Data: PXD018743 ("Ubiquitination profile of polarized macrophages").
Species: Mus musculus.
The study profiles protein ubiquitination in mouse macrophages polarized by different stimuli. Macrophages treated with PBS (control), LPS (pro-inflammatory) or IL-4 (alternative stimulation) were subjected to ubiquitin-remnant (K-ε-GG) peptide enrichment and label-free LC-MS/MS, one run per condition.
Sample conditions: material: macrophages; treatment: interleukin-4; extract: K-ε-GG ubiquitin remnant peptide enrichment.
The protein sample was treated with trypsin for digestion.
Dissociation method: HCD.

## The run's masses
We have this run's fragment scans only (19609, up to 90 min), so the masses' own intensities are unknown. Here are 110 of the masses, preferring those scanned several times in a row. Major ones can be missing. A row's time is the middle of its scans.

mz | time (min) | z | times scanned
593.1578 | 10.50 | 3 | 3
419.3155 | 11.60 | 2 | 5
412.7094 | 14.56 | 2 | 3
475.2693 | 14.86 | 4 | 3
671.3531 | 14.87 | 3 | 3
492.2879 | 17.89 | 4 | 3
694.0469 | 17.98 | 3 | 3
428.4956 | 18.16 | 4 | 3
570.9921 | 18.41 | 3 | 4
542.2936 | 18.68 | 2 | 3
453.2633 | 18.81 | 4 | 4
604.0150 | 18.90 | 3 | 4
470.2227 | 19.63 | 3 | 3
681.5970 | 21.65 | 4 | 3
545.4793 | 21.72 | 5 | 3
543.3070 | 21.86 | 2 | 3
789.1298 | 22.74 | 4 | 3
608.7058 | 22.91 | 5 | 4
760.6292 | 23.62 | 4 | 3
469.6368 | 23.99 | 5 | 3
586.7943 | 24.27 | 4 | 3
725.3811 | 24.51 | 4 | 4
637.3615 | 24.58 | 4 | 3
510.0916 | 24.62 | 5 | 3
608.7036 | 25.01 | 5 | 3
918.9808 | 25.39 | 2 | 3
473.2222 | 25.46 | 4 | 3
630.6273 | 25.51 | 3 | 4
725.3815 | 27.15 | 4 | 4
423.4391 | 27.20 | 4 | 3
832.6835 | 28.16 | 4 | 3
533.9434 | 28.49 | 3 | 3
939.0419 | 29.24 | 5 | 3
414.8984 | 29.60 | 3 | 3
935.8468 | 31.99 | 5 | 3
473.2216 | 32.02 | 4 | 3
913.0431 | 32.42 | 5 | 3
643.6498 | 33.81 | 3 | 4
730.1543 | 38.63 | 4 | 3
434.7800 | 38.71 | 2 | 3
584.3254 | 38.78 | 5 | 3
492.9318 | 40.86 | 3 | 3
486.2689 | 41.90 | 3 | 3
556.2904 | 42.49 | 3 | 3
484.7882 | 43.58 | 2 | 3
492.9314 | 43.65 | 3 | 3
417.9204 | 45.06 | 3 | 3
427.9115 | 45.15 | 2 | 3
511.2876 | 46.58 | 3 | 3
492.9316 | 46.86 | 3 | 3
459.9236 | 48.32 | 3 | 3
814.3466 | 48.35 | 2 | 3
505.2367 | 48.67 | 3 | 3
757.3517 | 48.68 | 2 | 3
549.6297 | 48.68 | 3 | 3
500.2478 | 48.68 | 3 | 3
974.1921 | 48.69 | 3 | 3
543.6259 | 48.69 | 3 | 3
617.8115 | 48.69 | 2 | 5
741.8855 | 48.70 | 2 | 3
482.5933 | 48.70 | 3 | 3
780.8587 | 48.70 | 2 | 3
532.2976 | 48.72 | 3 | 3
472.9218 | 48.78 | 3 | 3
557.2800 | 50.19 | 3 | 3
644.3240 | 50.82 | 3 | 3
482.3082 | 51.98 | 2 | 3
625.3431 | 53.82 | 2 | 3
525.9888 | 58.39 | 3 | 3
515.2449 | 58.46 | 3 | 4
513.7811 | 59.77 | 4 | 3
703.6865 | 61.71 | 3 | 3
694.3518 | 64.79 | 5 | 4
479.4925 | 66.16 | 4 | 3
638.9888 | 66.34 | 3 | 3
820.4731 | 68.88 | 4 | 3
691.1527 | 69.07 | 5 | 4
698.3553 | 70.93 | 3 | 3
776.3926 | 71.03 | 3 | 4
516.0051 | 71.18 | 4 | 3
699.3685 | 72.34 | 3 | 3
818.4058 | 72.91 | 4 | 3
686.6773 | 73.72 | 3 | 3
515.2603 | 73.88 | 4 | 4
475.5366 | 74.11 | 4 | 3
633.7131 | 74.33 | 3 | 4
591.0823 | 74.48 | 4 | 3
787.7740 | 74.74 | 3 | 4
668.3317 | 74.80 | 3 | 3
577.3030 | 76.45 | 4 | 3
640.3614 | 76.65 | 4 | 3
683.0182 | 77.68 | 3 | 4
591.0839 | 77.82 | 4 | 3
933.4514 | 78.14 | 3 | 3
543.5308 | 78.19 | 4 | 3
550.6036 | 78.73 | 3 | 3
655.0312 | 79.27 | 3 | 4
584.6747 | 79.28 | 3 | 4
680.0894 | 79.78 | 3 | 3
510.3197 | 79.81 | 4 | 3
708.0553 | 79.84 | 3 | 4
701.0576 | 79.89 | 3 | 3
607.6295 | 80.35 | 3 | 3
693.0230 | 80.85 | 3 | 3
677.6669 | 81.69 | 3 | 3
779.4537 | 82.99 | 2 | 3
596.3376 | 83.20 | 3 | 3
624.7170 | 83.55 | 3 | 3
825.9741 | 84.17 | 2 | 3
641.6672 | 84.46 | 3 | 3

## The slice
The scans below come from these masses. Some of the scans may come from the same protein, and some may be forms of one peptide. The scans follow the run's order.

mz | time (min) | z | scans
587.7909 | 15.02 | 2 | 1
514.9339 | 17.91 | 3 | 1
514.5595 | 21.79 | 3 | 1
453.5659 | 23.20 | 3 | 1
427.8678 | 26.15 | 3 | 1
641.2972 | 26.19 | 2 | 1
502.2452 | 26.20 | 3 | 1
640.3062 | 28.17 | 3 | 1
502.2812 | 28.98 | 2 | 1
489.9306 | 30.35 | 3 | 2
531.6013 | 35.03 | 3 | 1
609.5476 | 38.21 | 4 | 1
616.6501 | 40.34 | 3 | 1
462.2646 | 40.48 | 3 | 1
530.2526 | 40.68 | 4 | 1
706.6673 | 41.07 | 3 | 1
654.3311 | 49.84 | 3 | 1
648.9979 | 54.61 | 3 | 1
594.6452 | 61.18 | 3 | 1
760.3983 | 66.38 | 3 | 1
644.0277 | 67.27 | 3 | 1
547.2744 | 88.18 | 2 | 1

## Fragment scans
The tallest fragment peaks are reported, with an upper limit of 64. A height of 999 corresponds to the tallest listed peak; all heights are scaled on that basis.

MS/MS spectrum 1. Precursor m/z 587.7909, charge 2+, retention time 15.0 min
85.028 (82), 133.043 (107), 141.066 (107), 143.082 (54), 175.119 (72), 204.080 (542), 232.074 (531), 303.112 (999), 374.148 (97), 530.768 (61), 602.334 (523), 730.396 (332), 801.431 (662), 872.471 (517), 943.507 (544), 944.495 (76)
Ranking:
- C(cam)AAAAQGQK(gg)R, 99%
From: mRNA-capping enzyme (Rngtt, O55236)
Matched peaks:
  133.04 a1+
  143.08 int(AA)
  175.12 y1+
  204.08 a2+
  232.07 b2+
  303.11 b3+
  374.15 b4+
  602.33 y4+
  730.40 y5+
  801.43 y6+
  872.47 y7+
  943.51 y8+

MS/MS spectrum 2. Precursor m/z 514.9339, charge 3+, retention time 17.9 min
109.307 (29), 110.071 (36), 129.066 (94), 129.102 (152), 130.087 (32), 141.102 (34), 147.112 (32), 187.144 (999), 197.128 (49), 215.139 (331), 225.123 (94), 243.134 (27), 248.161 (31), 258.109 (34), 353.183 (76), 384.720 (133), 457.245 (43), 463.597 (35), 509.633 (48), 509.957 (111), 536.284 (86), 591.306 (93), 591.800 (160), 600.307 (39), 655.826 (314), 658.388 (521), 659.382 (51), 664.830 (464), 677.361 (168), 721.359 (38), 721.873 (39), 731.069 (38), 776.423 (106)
Ranking:
- TLEQTGHVSSK(gg)NK, 99%
From: Ras GTPase-activating-like protein IQGAP2 (Iqgap2, Q3UQ44)
Matched peaks:
  110.07 Imm-H
  129.10 y1-H2O+
  130.09 y1-NH3+
  147.11 y1+
  187.14 a2+
  197.13 b2-H2O+
  215.14 b2+
  225.12 int(LE-H2O)
  243.13 int(LE)
  258.11 int(EQ)
  457.25 y7++
  536.28 y9++
  591.31 y10-H2O++
  591.80 y10-NH3++
  600.31 y10++
  655.83 y11-H2O++
  664.83 y11++
  677.36 y5+
  776.42 y6+

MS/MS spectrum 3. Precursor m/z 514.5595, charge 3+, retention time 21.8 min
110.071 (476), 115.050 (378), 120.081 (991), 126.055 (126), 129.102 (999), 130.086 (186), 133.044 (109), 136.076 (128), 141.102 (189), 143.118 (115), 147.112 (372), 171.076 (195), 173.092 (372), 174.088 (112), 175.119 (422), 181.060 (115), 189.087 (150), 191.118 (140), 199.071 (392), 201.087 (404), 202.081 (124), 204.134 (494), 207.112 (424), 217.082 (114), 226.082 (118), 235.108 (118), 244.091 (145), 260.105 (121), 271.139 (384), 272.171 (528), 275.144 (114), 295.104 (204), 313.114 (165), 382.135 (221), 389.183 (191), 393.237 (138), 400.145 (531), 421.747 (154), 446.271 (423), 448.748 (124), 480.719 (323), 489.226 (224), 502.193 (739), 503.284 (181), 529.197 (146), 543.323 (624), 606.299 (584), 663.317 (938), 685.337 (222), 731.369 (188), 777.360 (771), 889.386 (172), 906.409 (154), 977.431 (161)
Ranking:
- ESNSFAENGC(cam)K(gg)GK, 99%
From: Lathosterol oxidase (Sc5d, O88822)
Matched peaks:
  120.08 Imm-F
  129.10 y1-H2O+
  130.09 y1-NH3+
  133.04 Imm-C(cam)
  147.11 y1+
  173.09 int(AE-CO)
  174.09 int(SN-CO)
  189.09 a2+
  199.07 b2-H2O+
  201.09 int(AE)
  202.08 int(SN)
  204.13 y2+
  207.11 int(SF-CO)
  217.08 b2+
  226.08 int(EN-H2O)
  235.11 int(SF)
  244.09 int(EN)
  313.11 b3-H2O+
  389.18 y6++
  400.15 b4-H2O+
  446.27 y3+
  480.72 y8-NH3++
  489.23 y8++
  606.30 y4+
  663.32 y5+
  777.36 y6+
  889.39 y7-NH3+
  906.41 y7+
  977.43 y8+

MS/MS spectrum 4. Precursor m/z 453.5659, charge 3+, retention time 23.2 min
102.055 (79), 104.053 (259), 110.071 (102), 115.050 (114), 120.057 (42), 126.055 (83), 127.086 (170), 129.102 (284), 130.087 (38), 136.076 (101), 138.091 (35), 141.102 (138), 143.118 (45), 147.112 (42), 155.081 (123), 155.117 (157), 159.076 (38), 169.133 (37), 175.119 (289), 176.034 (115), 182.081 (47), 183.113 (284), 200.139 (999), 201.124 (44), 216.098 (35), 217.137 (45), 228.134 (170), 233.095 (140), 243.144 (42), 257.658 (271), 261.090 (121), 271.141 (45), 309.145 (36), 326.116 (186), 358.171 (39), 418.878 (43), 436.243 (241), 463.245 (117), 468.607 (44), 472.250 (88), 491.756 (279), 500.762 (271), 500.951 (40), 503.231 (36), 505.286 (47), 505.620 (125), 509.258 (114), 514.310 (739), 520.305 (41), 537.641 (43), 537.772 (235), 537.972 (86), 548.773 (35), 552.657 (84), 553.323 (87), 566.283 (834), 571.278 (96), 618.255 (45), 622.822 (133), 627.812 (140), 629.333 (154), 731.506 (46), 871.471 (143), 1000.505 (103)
Ranking:
- NLMEK(gg)DPNKR, 99%
From: Calcium/calmodulin-dependent protein kinase type 1D (Camk1d, Q8BW96)
Matched peaks:
  102.06 Imm-E
  104.05 Imm-M
  175.12 y1+
  200.14 a2+
  228.13 b2+
  233.10 int(ME-CO)
  243.14 int(NK)
  257.66 y4++
  261.09 int(ME)
  358.17 int(K(gg)D)
  436.24 y6++
  491.76 y7-H2O++
  500.76 y7++
  503.23 int(MEK(gg))
  514.31 y4+
  566.28 y8++
  618.26 int(MEK(gg)D)
  622.82 y9++
  629.33 y5+
  871.47 y6+
  1000.51 y7+

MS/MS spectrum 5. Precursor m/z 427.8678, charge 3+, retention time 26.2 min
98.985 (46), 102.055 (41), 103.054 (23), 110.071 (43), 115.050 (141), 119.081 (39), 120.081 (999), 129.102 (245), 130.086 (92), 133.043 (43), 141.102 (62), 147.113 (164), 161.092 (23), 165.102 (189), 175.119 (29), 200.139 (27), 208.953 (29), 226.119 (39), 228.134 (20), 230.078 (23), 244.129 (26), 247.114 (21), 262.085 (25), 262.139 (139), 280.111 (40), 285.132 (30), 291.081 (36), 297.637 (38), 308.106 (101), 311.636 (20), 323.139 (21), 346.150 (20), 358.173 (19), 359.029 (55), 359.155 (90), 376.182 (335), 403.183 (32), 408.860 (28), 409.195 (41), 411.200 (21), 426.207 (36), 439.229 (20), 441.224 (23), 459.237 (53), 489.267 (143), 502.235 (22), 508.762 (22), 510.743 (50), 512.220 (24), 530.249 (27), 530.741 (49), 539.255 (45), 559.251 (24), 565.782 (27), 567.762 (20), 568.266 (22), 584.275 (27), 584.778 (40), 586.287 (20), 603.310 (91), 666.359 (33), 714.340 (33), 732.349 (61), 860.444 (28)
Ranking:
- FC(cam)K(gg)ENINDK, 99%
From: Signal transducer and activator of transcription 1 (Stat1, P42225)
Matched peaks:
  102.06 Imm-E
  120.08 Imm-F
  129.10 y1-H2O+
  130.09 y1-NH3+
  133.04 Imm-C(cam)
  147.11 y1+
  200.14 int(NI-CO)
  228.13 int(NI)
  230.08 int(ND)
  244.13 y2-H2O+
  262.14 y2+
  280.11 a2+
  308.11 b2+
  358.17 y3-H2O+
  359.16 y3-NH3+
  376.18 y3+
  489.27 y4+
  567.76 y8++
  568.27 y8++ isotope
  586.29 y5-NH3+
  603.31 y5+
  714.34 y6-H2O+
  732.35 y6+

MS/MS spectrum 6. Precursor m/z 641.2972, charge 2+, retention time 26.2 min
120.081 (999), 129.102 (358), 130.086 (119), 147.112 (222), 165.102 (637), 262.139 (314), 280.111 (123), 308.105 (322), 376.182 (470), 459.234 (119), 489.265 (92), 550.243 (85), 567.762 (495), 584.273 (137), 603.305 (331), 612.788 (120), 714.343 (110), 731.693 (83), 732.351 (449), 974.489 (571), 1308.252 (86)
Same neutral mass as scan 5, in a different charge state and at about the same time. Shared peaks include scan 5's b2+, y1+, y2+, y3+, y4+, y5+, y6+ and y8++.
Ranking:
- FC(cam)K(gg)ENINDK, 99%
From: Signal transducer and activator of transcription 1 (Stat1, P42225)
Matched peaks:
  120.08 Imm-F
  129.10 y1-H2O+
  130.09 y1-NH3+
  147.11 y1+
  262.14 y2+
  280.11 a2+
  308.11 b2+
  376.18 y3+
  489.27 y4+
  550.24 b3+
  567.76 y8++
  603.31 y5+
  714.34 y6-H2O+
  732.35 y6+
  974.49 y7+

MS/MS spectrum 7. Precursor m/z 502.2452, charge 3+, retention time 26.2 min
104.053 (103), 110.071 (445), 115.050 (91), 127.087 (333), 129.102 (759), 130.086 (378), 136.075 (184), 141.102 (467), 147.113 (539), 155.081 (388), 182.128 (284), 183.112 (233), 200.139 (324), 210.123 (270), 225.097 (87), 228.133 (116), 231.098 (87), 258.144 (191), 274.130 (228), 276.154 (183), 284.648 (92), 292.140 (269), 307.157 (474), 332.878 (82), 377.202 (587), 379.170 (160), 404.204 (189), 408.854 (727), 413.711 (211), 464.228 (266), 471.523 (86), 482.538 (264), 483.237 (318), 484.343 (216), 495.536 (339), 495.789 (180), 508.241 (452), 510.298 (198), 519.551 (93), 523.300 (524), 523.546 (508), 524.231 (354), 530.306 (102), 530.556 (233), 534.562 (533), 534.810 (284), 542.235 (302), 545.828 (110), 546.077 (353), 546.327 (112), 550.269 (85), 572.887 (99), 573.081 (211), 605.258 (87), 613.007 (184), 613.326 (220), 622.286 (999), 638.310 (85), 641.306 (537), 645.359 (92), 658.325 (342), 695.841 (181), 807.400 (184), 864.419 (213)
Ranking:
- GPHSYVK(gg)NMTEK, 99%
From: Lathosterol oxidase (Sc5d, O88822)
Matched peaks:
  104.05 Imm-M
  110.07 Imm-H
  127.09 a2+
  129.10 y1-H2O+
  130.09 y1-NH3+
  136.08 Imm-Y
  147.11 y1+
  155.08 b2+
  258.14 y2-H2O+
  274.13 b3-H2O+
  276.15 y2+
  292.14 b3+
  377.20 y3+
  379.17 b4+
  483.24 y11+++
  508.24 y4+
  542.24 b5+
  605.26 y5-NH3+
  622.29 y5+
  641.31 b6+
  864.42 y6+

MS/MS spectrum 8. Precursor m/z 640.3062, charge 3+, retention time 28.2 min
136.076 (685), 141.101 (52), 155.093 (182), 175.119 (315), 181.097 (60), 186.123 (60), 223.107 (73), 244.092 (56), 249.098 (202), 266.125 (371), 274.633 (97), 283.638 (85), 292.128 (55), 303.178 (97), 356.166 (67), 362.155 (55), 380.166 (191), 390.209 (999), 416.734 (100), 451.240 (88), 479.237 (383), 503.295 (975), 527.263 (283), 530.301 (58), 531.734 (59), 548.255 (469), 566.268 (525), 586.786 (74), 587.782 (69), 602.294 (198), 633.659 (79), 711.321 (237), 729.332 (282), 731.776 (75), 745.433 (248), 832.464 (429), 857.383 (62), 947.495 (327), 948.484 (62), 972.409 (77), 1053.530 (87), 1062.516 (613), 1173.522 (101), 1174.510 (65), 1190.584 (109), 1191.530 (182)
Ranking:
- HQNVSYQDDSK(gg)LSQR, 99%
From: L-aminoadipate-semialdehyde dehydrogenase-phosphopantetheinyl transferase (Aasdhppt, Q9CQF6)
Matched peaks:
  136.08 Imm-Y
  175.12 y1+
  244.09 int(QD)
  249.10 b2-NH3+
  266.13 b2+
  274.63 b5-H2O++
  283.64 b5++
  292.13 int(YQ)
  303.18 y2+
  356.17 b6-H2O++
  362.16 b3-H2O+
  380.17 b3+
  390.21 y3+
  416.73 y6++
  451.24 a4+
  479.24 b4+
  503.30 y4+
  548.26 b5-H2O+
  566.27 b5+
  586.79 y9-H2O++
  711.32 b6-H2O+
  729.33 b6+
  745.43 y5+
  832.46 y6+
  857.38 b7+
  947.50 y7+
  972.41 b8+
  1062.52 y8+
  1190.58 y9+

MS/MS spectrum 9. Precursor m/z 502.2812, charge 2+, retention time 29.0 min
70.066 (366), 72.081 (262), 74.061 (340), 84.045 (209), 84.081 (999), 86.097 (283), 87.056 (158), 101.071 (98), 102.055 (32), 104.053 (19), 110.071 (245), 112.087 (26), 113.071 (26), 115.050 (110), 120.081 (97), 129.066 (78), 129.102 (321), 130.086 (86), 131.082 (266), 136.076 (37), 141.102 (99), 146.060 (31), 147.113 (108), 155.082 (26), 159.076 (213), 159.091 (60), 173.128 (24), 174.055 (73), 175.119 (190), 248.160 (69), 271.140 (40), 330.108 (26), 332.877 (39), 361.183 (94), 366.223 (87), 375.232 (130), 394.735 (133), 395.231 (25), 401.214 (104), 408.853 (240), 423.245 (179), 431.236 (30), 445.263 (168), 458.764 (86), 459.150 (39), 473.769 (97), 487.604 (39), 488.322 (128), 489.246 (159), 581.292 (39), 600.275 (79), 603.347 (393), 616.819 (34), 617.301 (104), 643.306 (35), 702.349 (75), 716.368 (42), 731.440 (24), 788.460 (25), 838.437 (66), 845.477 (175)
Ranking:
- TGNKDILSR, 99%
From: Fanconi anemia group A protein homolog (Fanca, Q9JL70)
Matched peaks:
  74.06 a1+
  84.08 Imm-K-NH3
  86.10 Imm-L/I
  87.06 Imm-N
  112.09 Imm-R-NH3
  131.08 a2+
  159.08 b2+
  175.12 y1+
  366.22 y6++
  375.23 y3+
  401.21 b4+
  423.25 y7++
  488.32 y4+
  603.35 y5+
  731.44 y6+
  845.48 y7+

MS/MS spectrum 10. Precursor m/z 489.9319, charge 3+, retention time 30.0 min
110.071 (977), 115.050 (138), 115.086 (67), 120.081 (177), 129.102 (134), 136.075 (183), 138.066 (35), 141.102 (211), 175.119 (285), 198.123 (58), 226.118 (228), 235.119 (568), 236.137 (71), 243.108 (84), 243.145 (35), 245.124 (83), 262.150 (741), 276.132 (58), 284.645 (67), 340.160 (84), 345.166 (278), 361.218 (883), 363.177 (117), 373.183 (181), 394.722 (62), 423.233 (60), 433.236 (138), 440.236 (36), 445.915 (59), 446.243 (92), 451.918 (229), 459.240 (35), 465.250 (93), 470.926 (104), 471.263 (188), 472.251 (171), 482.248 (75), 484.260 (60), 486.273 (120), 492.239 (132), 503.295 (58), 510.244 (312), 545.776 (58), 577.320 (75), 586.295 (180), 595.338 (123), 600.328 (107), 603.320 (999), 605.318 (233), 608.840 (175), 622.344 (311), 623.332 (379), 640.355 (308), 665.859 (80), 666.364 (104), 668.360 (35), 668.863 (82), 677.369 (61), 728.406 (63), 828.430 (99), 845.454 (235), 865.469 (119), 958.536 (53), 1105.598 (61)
Ranking:
- HPQFLK(gg)NQVSR, 99%
From: Lathosterol oxidase (Sc5d, O88822)
Matched peaks:
  110.07 Imm-H
  120.08 Imm-F
  175.12 y1+
  198.12 int(PQ-CO)
  226.12 int(PQ)
  235.12 b2+
  236.14 y4-H2O++
  243.11 int(NQ)
  245.12 y2-NH3+
  262.15 y2+
  276.13 int(QF)
  345.17 b3-H2O+
  361.22 y3+
  363.18 b3+
  373.18 int(PQF)
  423.23 y6++
  433.24 b6++
  471.26 y4-H2O+
  472.25 y4-NH3+
  482.25 a4+
  484.26 parent-NH3+++
  486.27 int(PQFL)
  492.24 b4-H2O+
  503.30 int(FLK(gg))
  510.24 b4+
  545.78 b8-NH3++
  586.30 y5-NH3+
  595.34 a5+
  603.32 y5+
  605.32 b5-H2O+
  623.33 b5+
  665.86 y10++
  666.36 y10++ isotope
  728.41 int(PQFLK(gg))
  828.43 y6-NH3+
  845.45 y6+
  865.47 b6+
  958.54 y7+
  1105.60 y8+

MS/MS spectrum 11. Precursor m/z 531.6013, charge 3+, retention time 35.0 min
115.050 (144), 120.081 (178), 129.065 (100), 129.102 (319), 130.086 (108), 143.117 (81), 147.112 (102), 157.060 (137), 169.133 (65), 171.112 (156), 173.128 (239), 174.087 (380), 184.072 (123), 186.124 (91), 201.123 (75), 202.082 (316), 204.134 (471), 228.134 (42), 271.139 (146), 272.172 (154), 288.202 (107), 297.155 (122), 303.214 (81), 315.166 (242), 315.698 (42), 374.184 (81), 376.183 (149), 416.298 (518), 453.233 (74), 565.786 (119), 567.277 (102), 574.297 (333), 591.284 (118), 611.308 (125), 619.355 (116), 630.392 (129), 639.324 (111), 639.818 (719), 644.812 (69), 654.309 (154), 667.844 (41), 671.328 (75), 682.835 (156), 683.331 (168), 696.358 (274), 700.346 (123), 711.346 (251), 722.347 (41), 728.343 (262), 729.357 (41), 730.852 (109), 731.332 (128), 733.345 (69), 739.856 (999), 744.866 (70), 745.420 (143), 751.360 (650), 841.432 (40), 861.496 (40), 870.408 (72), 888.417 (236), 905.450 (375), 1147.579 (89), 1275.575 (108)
Ranking:
- IGGSFK(gg)HPSSFEGK with an M+1 precursor, 99%
From: Lathosterol oxidase (Sc5d, O88822)
Matched peaks:
  115.05 int(GG)
  120.08 Imm-F
  129.10 y1-H2O+
  130.09 y1-NH3+
  143.12 a2+
  147.11 y1+
  171.11 b2+
  184.07 int(GGS-H2O)
  186.12 y2-H2O+
  202.08 int(GGS)
  204.13 y2+
  228.13 b3+
  297.16 b4-H2O+
  315.17 b4+
  376.18 y7++
  565.79 y9++
  567.28 y5+
  639.32 y10++
  654.31 y6+
  682.84 y11++
  683.33 y11++ isotope
  711.35 y12++
  730.85 y13-H2O++
  731.33 y13-NH3++
  733.35 y7-H2O+
  739.86 y13++
  751.36 y7+
  841.43 b7+
  870.41 y8-H2O+
  888.42 y8+

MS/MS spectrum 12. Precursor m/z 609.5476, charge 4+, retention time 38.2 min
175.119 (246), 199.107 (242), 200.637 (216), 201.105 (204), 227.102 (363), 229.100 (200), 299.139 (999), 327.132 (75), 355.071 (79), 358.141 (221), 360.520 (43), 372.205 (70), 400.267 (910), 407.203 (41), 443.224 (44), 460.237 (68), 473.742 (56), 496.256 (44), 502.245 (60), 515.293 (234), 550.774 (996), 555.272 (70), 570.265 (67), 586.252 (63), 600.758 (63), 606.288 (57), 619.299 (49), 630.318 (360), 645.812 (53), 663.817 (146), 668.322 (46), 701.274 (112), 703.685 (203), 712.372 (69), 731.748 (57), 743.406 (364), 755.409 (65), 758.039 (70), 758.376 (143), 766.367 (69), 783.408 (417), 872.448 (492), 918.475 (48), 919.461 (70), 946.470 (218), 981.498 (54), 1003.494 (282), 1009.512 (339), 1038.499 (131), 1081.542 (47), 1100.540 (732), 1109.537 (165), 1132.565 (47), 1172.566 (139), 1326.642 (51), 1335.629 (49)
Ranking:
- YYSRPK(gg)EAPEPMELDDPKR, 99%
From: Signal transducer and activator of transcription 1 (Stat1, P42225)
Matched peaks:
  175.12 y1+
  199.11 int(PE-CO)
  200.64 y3++
  201.11 int(PM-CO)
  227.10 int(PE)
  229.10 int(PM)
  299.14 a2+
  327.13 b2+
  358.14 int(EPM)
  372.21 y6++
  400.27 y3+
  407.20 int(YSR)
  443.22 int(K(gg)EA)
  502.25 y8++
  515.29 y4+
  550.77 y9++
  555.27 b8++
  570.27 b4+
  586.25 int(PMELD)
  606.29 y10-H2O++
  630.32 y5+
  663.82 y11++
  668.32 b10++
  703.69 y17+++
  743.41 y6+
  758.04 y18+++
  758.38 y18+++ isotope
  766.37 int(PK(gg)EAPE)
  872.45 y7+
  1003.49 y8+
  1038.50 b7+
  1081.54 a8+
  1100.54 y9+
  1109.54 b8+
  1326.64 y11+
  1335.63 b10+

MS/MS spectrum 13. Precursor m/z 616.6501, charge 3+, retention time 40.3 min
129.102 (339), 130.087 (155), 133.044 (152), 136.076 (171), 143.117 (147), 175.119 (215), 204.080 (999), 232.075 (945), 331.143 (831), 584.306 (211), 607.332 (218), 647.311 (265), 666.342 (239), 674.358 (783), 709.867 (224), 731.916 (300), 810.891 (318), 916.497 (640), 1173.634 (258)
Ranking:
- C(cam)AVVSSAGSLK(gg)NSQLGR, 99%
From: Beta-galactoside alpha-2,6-sialyltransferase 1 (St6gal1, Q64685)
Matched peaks:
  133.04 a1+
  175.12 y1+
  204.08 a2+
  232.08 b2+
  331.14 b3+
  674.36 y6+
  709.87 y13++
  916.50 y7+
  1173.63 y10+

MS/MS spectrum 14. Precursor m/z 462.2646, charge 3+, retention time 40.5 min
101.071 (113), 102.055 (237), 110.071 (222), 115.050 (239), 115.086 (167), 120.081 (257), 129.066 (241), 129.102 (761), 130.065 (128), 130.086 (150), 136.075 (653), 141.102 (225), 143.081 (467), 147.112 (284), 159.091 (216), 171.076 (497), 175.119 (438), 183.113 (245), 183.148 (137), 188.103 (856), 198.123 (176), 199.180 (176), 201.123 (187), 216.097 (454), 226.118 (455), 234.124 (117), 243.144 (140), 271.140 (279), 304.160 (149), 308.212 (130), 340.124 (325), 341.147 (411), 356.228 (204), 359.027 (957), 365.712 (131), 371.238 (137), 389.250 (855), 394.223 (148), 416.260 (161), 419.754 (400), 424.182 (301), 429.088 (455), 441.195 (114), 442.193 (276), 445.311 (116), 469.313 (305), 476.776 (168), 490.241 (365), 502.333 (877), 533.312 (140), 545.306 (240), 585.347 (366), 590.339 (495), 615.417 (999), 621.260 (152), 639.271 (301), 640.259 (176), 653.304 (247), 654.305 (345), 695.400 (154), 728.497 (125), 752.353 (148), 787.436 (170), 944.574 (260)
Ranking:
- NTPQDTILLK(gg)K, 99%
From: Transmembrane protein 273 (Tmem273, E9PVZ2)
Matched peaks:
  101.07 Imm-Q
  129.10 y1-H2O+
  130.09 y1-NH3+
  147.11 y1+
  188.10 a2+
  216.10 b2+
  308.21 y4++
  341.15 int(PQD)
  371.24 y2-H2O+
  389.25 y2+
  424.18 b4-NH3+
  442.19 int(TPQD)
  469.31 int(LLK(gg))
  502.33 y3+
  585.35 y9++
  615.42 y4+
  639.27 b6-H2O+
  640.26 b6-NH3+
  728.50 y5+
  752.35 b7-H2O+
  944.57 y7+

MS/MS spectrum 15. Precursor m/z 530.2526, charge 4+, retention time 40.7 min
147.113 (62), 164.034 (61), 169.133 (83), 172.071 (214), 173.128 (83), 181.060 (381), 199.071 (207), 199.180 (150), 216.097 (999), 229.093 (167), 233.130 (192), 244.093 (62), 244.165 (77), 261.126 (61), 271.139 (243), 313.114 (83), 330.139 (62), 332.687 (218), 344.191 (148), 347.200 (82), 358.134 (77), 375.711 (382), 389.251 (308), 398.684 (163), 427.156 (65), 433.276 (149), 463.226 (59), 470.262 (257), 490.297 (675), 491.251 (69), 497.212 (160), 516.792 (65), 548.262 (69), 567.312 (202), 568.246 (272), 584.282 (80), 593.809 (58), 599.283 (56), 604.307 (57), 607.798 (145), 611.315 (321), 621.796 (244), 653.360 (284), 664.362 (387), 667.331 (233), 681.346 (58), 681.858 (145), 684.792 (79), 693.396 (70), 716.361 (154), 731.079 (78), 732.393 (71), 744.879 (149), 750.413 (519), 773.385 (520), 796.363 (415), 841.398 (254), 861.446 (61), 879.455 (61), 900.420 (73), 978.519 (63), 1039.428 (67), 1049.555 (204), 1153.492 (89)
Ranking:
- SQNGGEPDFHAVEPYTK(gg)K, 99%
From: Signal transducer and activator of transcription 1 (Stat1, P42225)
Matched peaks:
  147.11 y1+
  172.07 int(NG)
  199.07 b2-NH3+
  216.10 b2+
  229.09 int(NGG)
  244.09 int(GGE)
  313.11 b3-NH3+
  330.14 b3+
  344.19 int(TK(gg))
  358.13 int(NGGE)
  375.71 y5++
  389.25 y2+
  427.16 b5-NH3+
  490.30 y3+
  497.21 int(PDFH)
  568.25 int(PDFHA)
  593.81 y9++
  604.31 int(PYTK(gg))
  653.36 y4+
  684.79 b13++
  750.41 y5+
  773.39 y12++
  861.45 y6-H2O+
  879.46 y6+
  978.52 y7+
  1049.56 y8+

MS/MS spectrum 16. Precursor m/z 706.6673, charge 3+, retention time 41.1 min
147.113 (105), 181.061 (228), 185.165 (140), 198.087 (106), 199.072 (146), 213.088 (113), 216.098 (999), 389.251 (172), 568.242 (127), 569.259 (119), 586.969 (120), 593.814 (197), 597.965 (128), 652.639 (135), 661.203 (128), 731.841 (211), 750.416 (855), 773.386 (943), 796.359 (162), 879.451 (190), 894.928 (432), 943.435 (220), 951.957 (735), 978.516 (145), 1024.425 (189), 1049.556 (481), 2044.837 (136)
The same neutral mass as scan 15, at another charge and at about the same time. Recurring here: scan 15's y1+, y2+, y5+, y6+, y7+, y8+, y9++ and y12++.
Ranking:
- SQNGGEPDFHAVEPYTK(gg)K, 99%
From: Signal transducer and activator of transcription 1 (Stat1, P42225)
Matched peaks:
  147.11 y1+
  198.09 b2-H2O+
  199.07 b2-NH3+
  213.09 int(PD)
  216.10 b2+
  389.25 y2+
  593.81 y9++
  750.42 y5+
  773.39 y12++
  879.45 y6+
  894.93 y15++
  943.44 y16-NH3++
  951.96 y16++
  978.52 y7+
  1049.56 y8+

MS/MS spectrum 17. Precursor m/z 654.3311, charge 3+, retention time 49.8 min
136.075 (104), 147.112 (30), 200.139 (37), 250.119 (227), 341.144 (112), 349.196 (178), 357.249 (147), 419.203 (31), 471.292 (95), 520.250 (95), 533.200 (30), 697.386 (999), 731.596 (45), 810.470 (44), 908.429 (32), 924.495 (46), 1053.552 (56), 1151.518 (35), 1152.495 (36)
Ranking:
- NYK(gg)VM(ox)AAENIPENPLK, 99%
From: Signal transducer and activator of transcription 1 (Stat1, P42225)
Matched peaks:
  136.08 Imm-Y
  147.11 y1+
  250.12 a2+
  341.14 int(PEN)
  349.20 y6++
  357.25 y3+
  419.20 b6++
  471.29 y4+
  520.25 b3+
  697.39 y6+
  810.47 y7+
  908.43 b7+
  1053.55 y9+
  1151.52 b9+

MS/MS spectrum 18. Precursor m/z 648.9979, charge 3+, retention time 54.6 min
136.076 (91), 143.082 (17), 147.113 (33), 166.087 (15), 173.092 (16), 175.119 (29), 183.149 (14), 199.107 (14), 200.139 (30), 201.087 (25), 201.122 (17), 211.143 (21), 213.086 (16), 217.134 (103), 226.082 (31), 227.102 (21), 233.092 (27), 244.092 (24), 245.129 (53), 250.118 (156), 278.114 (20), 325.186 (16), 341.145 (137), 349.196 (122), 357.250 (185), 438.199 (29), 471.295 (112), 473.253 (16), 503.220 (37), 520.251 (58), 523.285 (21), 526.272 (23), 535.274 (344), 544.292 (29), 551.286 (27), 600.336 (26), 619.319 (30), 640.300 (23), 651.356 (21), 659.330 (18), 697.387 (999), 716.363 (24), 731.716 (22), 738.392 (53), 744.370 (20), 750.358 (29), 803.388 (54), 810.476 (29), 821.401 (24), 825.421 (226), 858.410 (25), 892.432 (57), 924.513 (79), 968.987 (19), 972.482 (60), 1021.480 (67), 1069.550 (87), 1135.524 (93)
Against scan 17, this peptide measures about 16.00 Da lighter. Recurring here: scan 17's b3+, y1+, y3+, y4+, y6+, y6++ and y7+. Moved by the same mass: scan 17's b7+ to 892.43, b9+ to 1135.52.
Ranking:
- NYK(gg)VMAAENIPENPLK, 99%
From: Signal transducer and activator of transcription 1 (Stat1, P42225)
Matched peaks:
  136.08 Imm-Y
  143.08 int(AA)
  147.11 y1+
  173.09 int(AE-CO)
  183.15 int(IP-CO)
  199.11 int(PE-CO)
  201.09 int(AE)
  211.14 int(IP)
  226.08 int(EN-H2O)
  227.10 int(PE)
  244.09 int(EN)
  250.12 a2+
  278.11 b2+
  325.19 int(NIP)
  341.15 int(PEN)
  349.20 y6++
  357.25 y3+
  438.20 int(PENP)
  471.30 y4+
  473.25 int(K(gg)VM)
  503.22 b3-NH3+
  520.25 b3+
  544.29 int(K(gg)VMA)
  551.29 int(PENPL)
  600.34 y5+
  619.32 b4+
  697.39 y6+
  750.36 b5+
  803.39 b6-H2O+
  810.48 y7+
  821.40 b6+
  892.43 b7+
  924.51 y8+
  1021.48 b8+
  1135.52 b9+

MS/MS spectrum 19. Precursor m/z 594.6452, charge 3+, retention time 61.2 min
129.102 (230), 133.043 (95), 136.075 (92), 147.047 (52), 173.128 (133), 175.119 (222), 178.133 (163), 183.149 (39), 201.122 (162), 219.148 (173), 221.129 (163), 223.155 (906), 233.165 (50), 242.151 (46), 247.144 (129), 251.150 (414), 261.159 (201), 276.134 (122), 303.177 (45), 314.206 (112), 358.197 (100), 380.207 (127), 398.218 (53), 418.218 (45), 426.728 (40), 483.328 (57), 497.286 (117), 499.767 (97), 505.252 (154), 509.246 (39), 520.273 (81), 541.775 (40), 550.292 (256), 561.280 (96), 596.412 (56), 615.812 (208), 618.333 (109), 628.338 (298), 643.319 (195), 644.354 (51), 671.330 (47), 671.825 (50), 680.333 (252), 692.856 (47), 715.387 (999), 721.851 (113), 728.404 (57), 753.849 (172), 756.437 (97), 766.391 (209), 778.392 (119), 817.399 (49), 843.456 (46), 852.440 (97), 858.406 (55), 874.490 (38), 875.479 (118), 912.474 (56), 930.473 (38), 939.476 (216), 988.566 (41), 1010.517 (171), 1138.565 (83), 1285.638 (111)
Ranking:
- HIFVFQASHPLSWGR, 99%
From: Phosphatidylserine synthase 1 (Ptdss1, Q99LH2)
Matched peaks:
  173.13 int(LS-CO)
  175.12 y1+
  201.12 int(LS)
  219.15 int(FV-CO)
  223.16 a2+
  233.17 int(IF-CO)
  247.14 int(FV)
  251.15 b2+
  261.16 int(IF)
  276.13 int(FQ)
  358.20 y6++
  380.21 b3-H2O+
  398.22 b3+
  418.22 y3+
  426.73 y7++
  497.29 b4+
  505.25 y4+
  561.28 y10-NH3++
  618.33 y5+
  643.32 y11++
  644.35 b5+
  692.86 y12++
  715.39 y6+
  766.39 y13++
  843.46 b7+
  852.44 y7+
  912.47 b8-H2O+
  930.47 b8+
  939.48 y8+
  1010.52 y9+
  1138.57 y10+
  1285.64 y11+

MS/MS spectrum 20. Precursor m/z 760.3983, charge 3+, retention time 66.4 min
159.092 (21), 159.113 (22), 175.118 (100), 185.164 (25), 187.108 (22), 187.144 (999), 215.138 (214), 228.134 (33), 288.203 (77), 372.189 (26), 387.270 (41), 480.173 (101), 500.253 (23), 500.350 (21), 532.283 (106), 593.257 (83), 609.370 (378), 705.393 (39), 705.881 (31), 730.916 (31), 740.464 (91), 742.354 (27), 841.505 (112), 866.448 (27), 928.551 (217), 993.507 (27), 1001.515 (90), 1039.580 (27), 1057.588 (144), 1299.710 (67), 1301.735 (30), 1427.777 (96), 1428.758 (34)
Ranking: unassigned

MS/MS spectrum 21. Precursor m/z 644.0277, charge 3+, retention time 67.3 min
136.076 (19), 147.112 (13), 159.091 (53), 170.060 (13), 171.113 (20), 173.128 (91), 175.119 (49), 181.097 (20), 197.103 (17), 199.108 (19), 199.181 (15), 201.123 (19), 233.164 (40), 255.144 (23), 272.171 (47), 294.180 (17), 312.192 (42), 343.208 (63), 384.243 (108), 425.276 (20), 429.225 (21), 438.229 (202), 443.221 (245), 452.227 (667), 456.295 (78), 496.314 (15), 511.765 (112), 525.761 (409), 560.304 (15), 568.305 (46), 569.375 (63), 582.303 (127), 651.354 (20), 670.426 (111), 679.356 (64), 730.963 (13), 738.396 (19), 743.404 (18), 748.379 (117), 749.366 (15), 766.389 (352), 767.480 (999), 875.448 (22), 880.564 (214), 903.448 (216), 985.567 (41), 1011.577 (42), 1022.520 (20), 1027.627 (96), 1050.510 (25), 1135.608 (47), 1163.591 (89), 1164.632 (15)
Ranking:
- RPYYVSHFLPTLLAPR, 99%
From: Fanconi anemia group A protein homolog (Fanca, Q9JL70)
Matched peaks:
  136.08 Imm-Y
  171.11 int(PT-CO)
  175.12 y1+
  181.10 int(PT-H2O)
  199.11 int(PT)
  255.14 y2-NH3+
  272.17 y2+
  294.18 int(LPT-H2O)
  312.19 int(LPT)
  343.21 y3+
  384.24 y7++
  425.28 int(LPTL)
  443.22 b7-H2O++
  452.23 b7++
  456.30 y4+
  496.31 int(PTLLA)
  525.76 b8++
  569.38 y5+
  582.30 b9++
  670.43 y6+
  679.36 b5+
  738.40 a6+
  748.38 b6-H2O+
  749.37 b6-NH3+
  766.39 b6+
  767.48 y7+
  875.45 a7+
  880.56 y8+
  903.45 b7+
  1022.52 a8+
  1027.63 y9+
  1050.51 b8+
  1135.61 a9+
  1163.59 b9+

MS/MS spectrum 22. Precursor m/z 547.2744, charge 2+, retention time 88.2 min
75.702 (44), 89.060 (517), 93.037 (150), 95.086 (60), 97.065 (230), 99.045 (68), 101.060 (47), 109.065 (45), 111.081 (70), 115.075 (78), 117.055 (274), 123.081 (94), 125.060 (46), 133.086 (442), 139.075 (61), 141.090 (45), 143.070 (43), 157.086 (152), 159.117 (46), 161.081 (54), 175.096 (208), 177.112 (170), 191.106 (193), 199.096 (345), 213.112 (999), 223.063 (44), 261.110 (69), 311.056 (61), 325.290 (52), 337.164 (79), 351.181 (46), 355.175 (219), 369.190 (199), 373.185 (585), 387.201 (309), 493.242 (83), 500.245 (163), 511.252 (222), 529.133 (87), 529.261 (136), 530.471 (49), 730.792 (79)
Ranking: unassigned

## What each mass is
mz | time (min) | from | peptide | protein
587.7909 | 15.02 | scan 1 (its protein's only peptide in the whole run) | C(cam)AAAAQGQK(gg)R | Rngtt (rests on one peptide)
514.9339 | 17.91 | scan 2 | TLEQTGHVSSK(gg)NK | Iqgap2
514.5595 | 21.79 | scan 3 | ESNSFAENGC(cam)K(gg)GK | Sc5d
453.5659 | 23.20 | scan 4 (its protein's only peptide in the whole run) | NLMEK(gg)DPNKR | Camk1d (rests on one peptide)
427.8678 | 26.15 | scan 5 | FC(cam)K(gg)ENINDK | Stat1
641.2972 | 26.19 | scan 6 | FC(cam)K(gg)ENINDK | Stat1
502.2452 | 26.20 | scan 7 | GPHSYVK(gg)NMTEK | Sc5d
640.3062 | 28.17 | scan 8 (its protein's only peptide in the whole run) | HQNVSYQDDSK(gg)LSQR | Aasdhppt (rests on one peptide)
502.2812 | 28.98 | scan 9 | TGNKDILSR | Fanca
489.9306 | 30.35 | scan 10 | HPQFLK(gg)NQVSR | Sc5d
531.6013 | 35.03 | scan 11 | IGGSFK(gg)HPSSFEGK with an M+1 precursor | Sc5d
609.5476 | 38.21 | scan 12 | YYSRPK(gg)EAPEPMELDDPKR | Stat1
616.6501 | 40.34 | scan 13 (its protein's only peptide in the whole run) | C(cam)AVVSSAGSLK(gg)NSQLGR | St6gal1 (rests on one peptide)
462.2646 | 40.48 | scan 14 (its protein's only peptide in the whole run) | NTPQDTILLK(gg)K | Tmem273 (rests on one peptide)
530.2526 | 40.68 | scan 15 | SQNGGEPDFHAVEPYTK(gg)K | Stat1
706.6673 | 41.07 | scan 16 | SQNGGEPDFHAVEPYTK(gg)K | Stat1
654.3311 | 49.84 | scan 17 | NYK(gg)VM(ox)AAENIPENPLK | Stat1
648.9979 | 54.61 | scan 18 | NYK(gg)VMAAENIPENPLK | Stat1
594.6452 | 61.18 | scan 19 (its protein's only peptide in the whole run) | HIFVFQASHPLSWGR | Ptdss1 (rests on one peptide)
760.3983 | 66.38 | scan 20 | unassigned | -
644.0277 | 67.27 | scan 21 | RPYYVSHFLPTLLAPR | Fanca
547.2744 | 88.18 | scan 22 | unassigned | -

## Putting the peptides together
- Scans 3, 7, 10 and 11: 4 peptides of Lathosterol oxidase (Sc5d, O88822). These scans cover residues 65-75 and 250-288 of its 299 residues.
- Scans 5, 6, 12, 15, 16, 17 and 18: 4 peptides of Signal transducer and activator of transcription 1 (Stat1, P42225). These scans cover residues 542-550, 620-637, 650-665 and 680-698 of its 749 residues.
- Scans 9 and 21: 2 peptides of Fanconi anemia group A protein homolog (Fanca, Q9JL70). These scans cover residues 572-587 and 1006-1014 of its 1439 residues.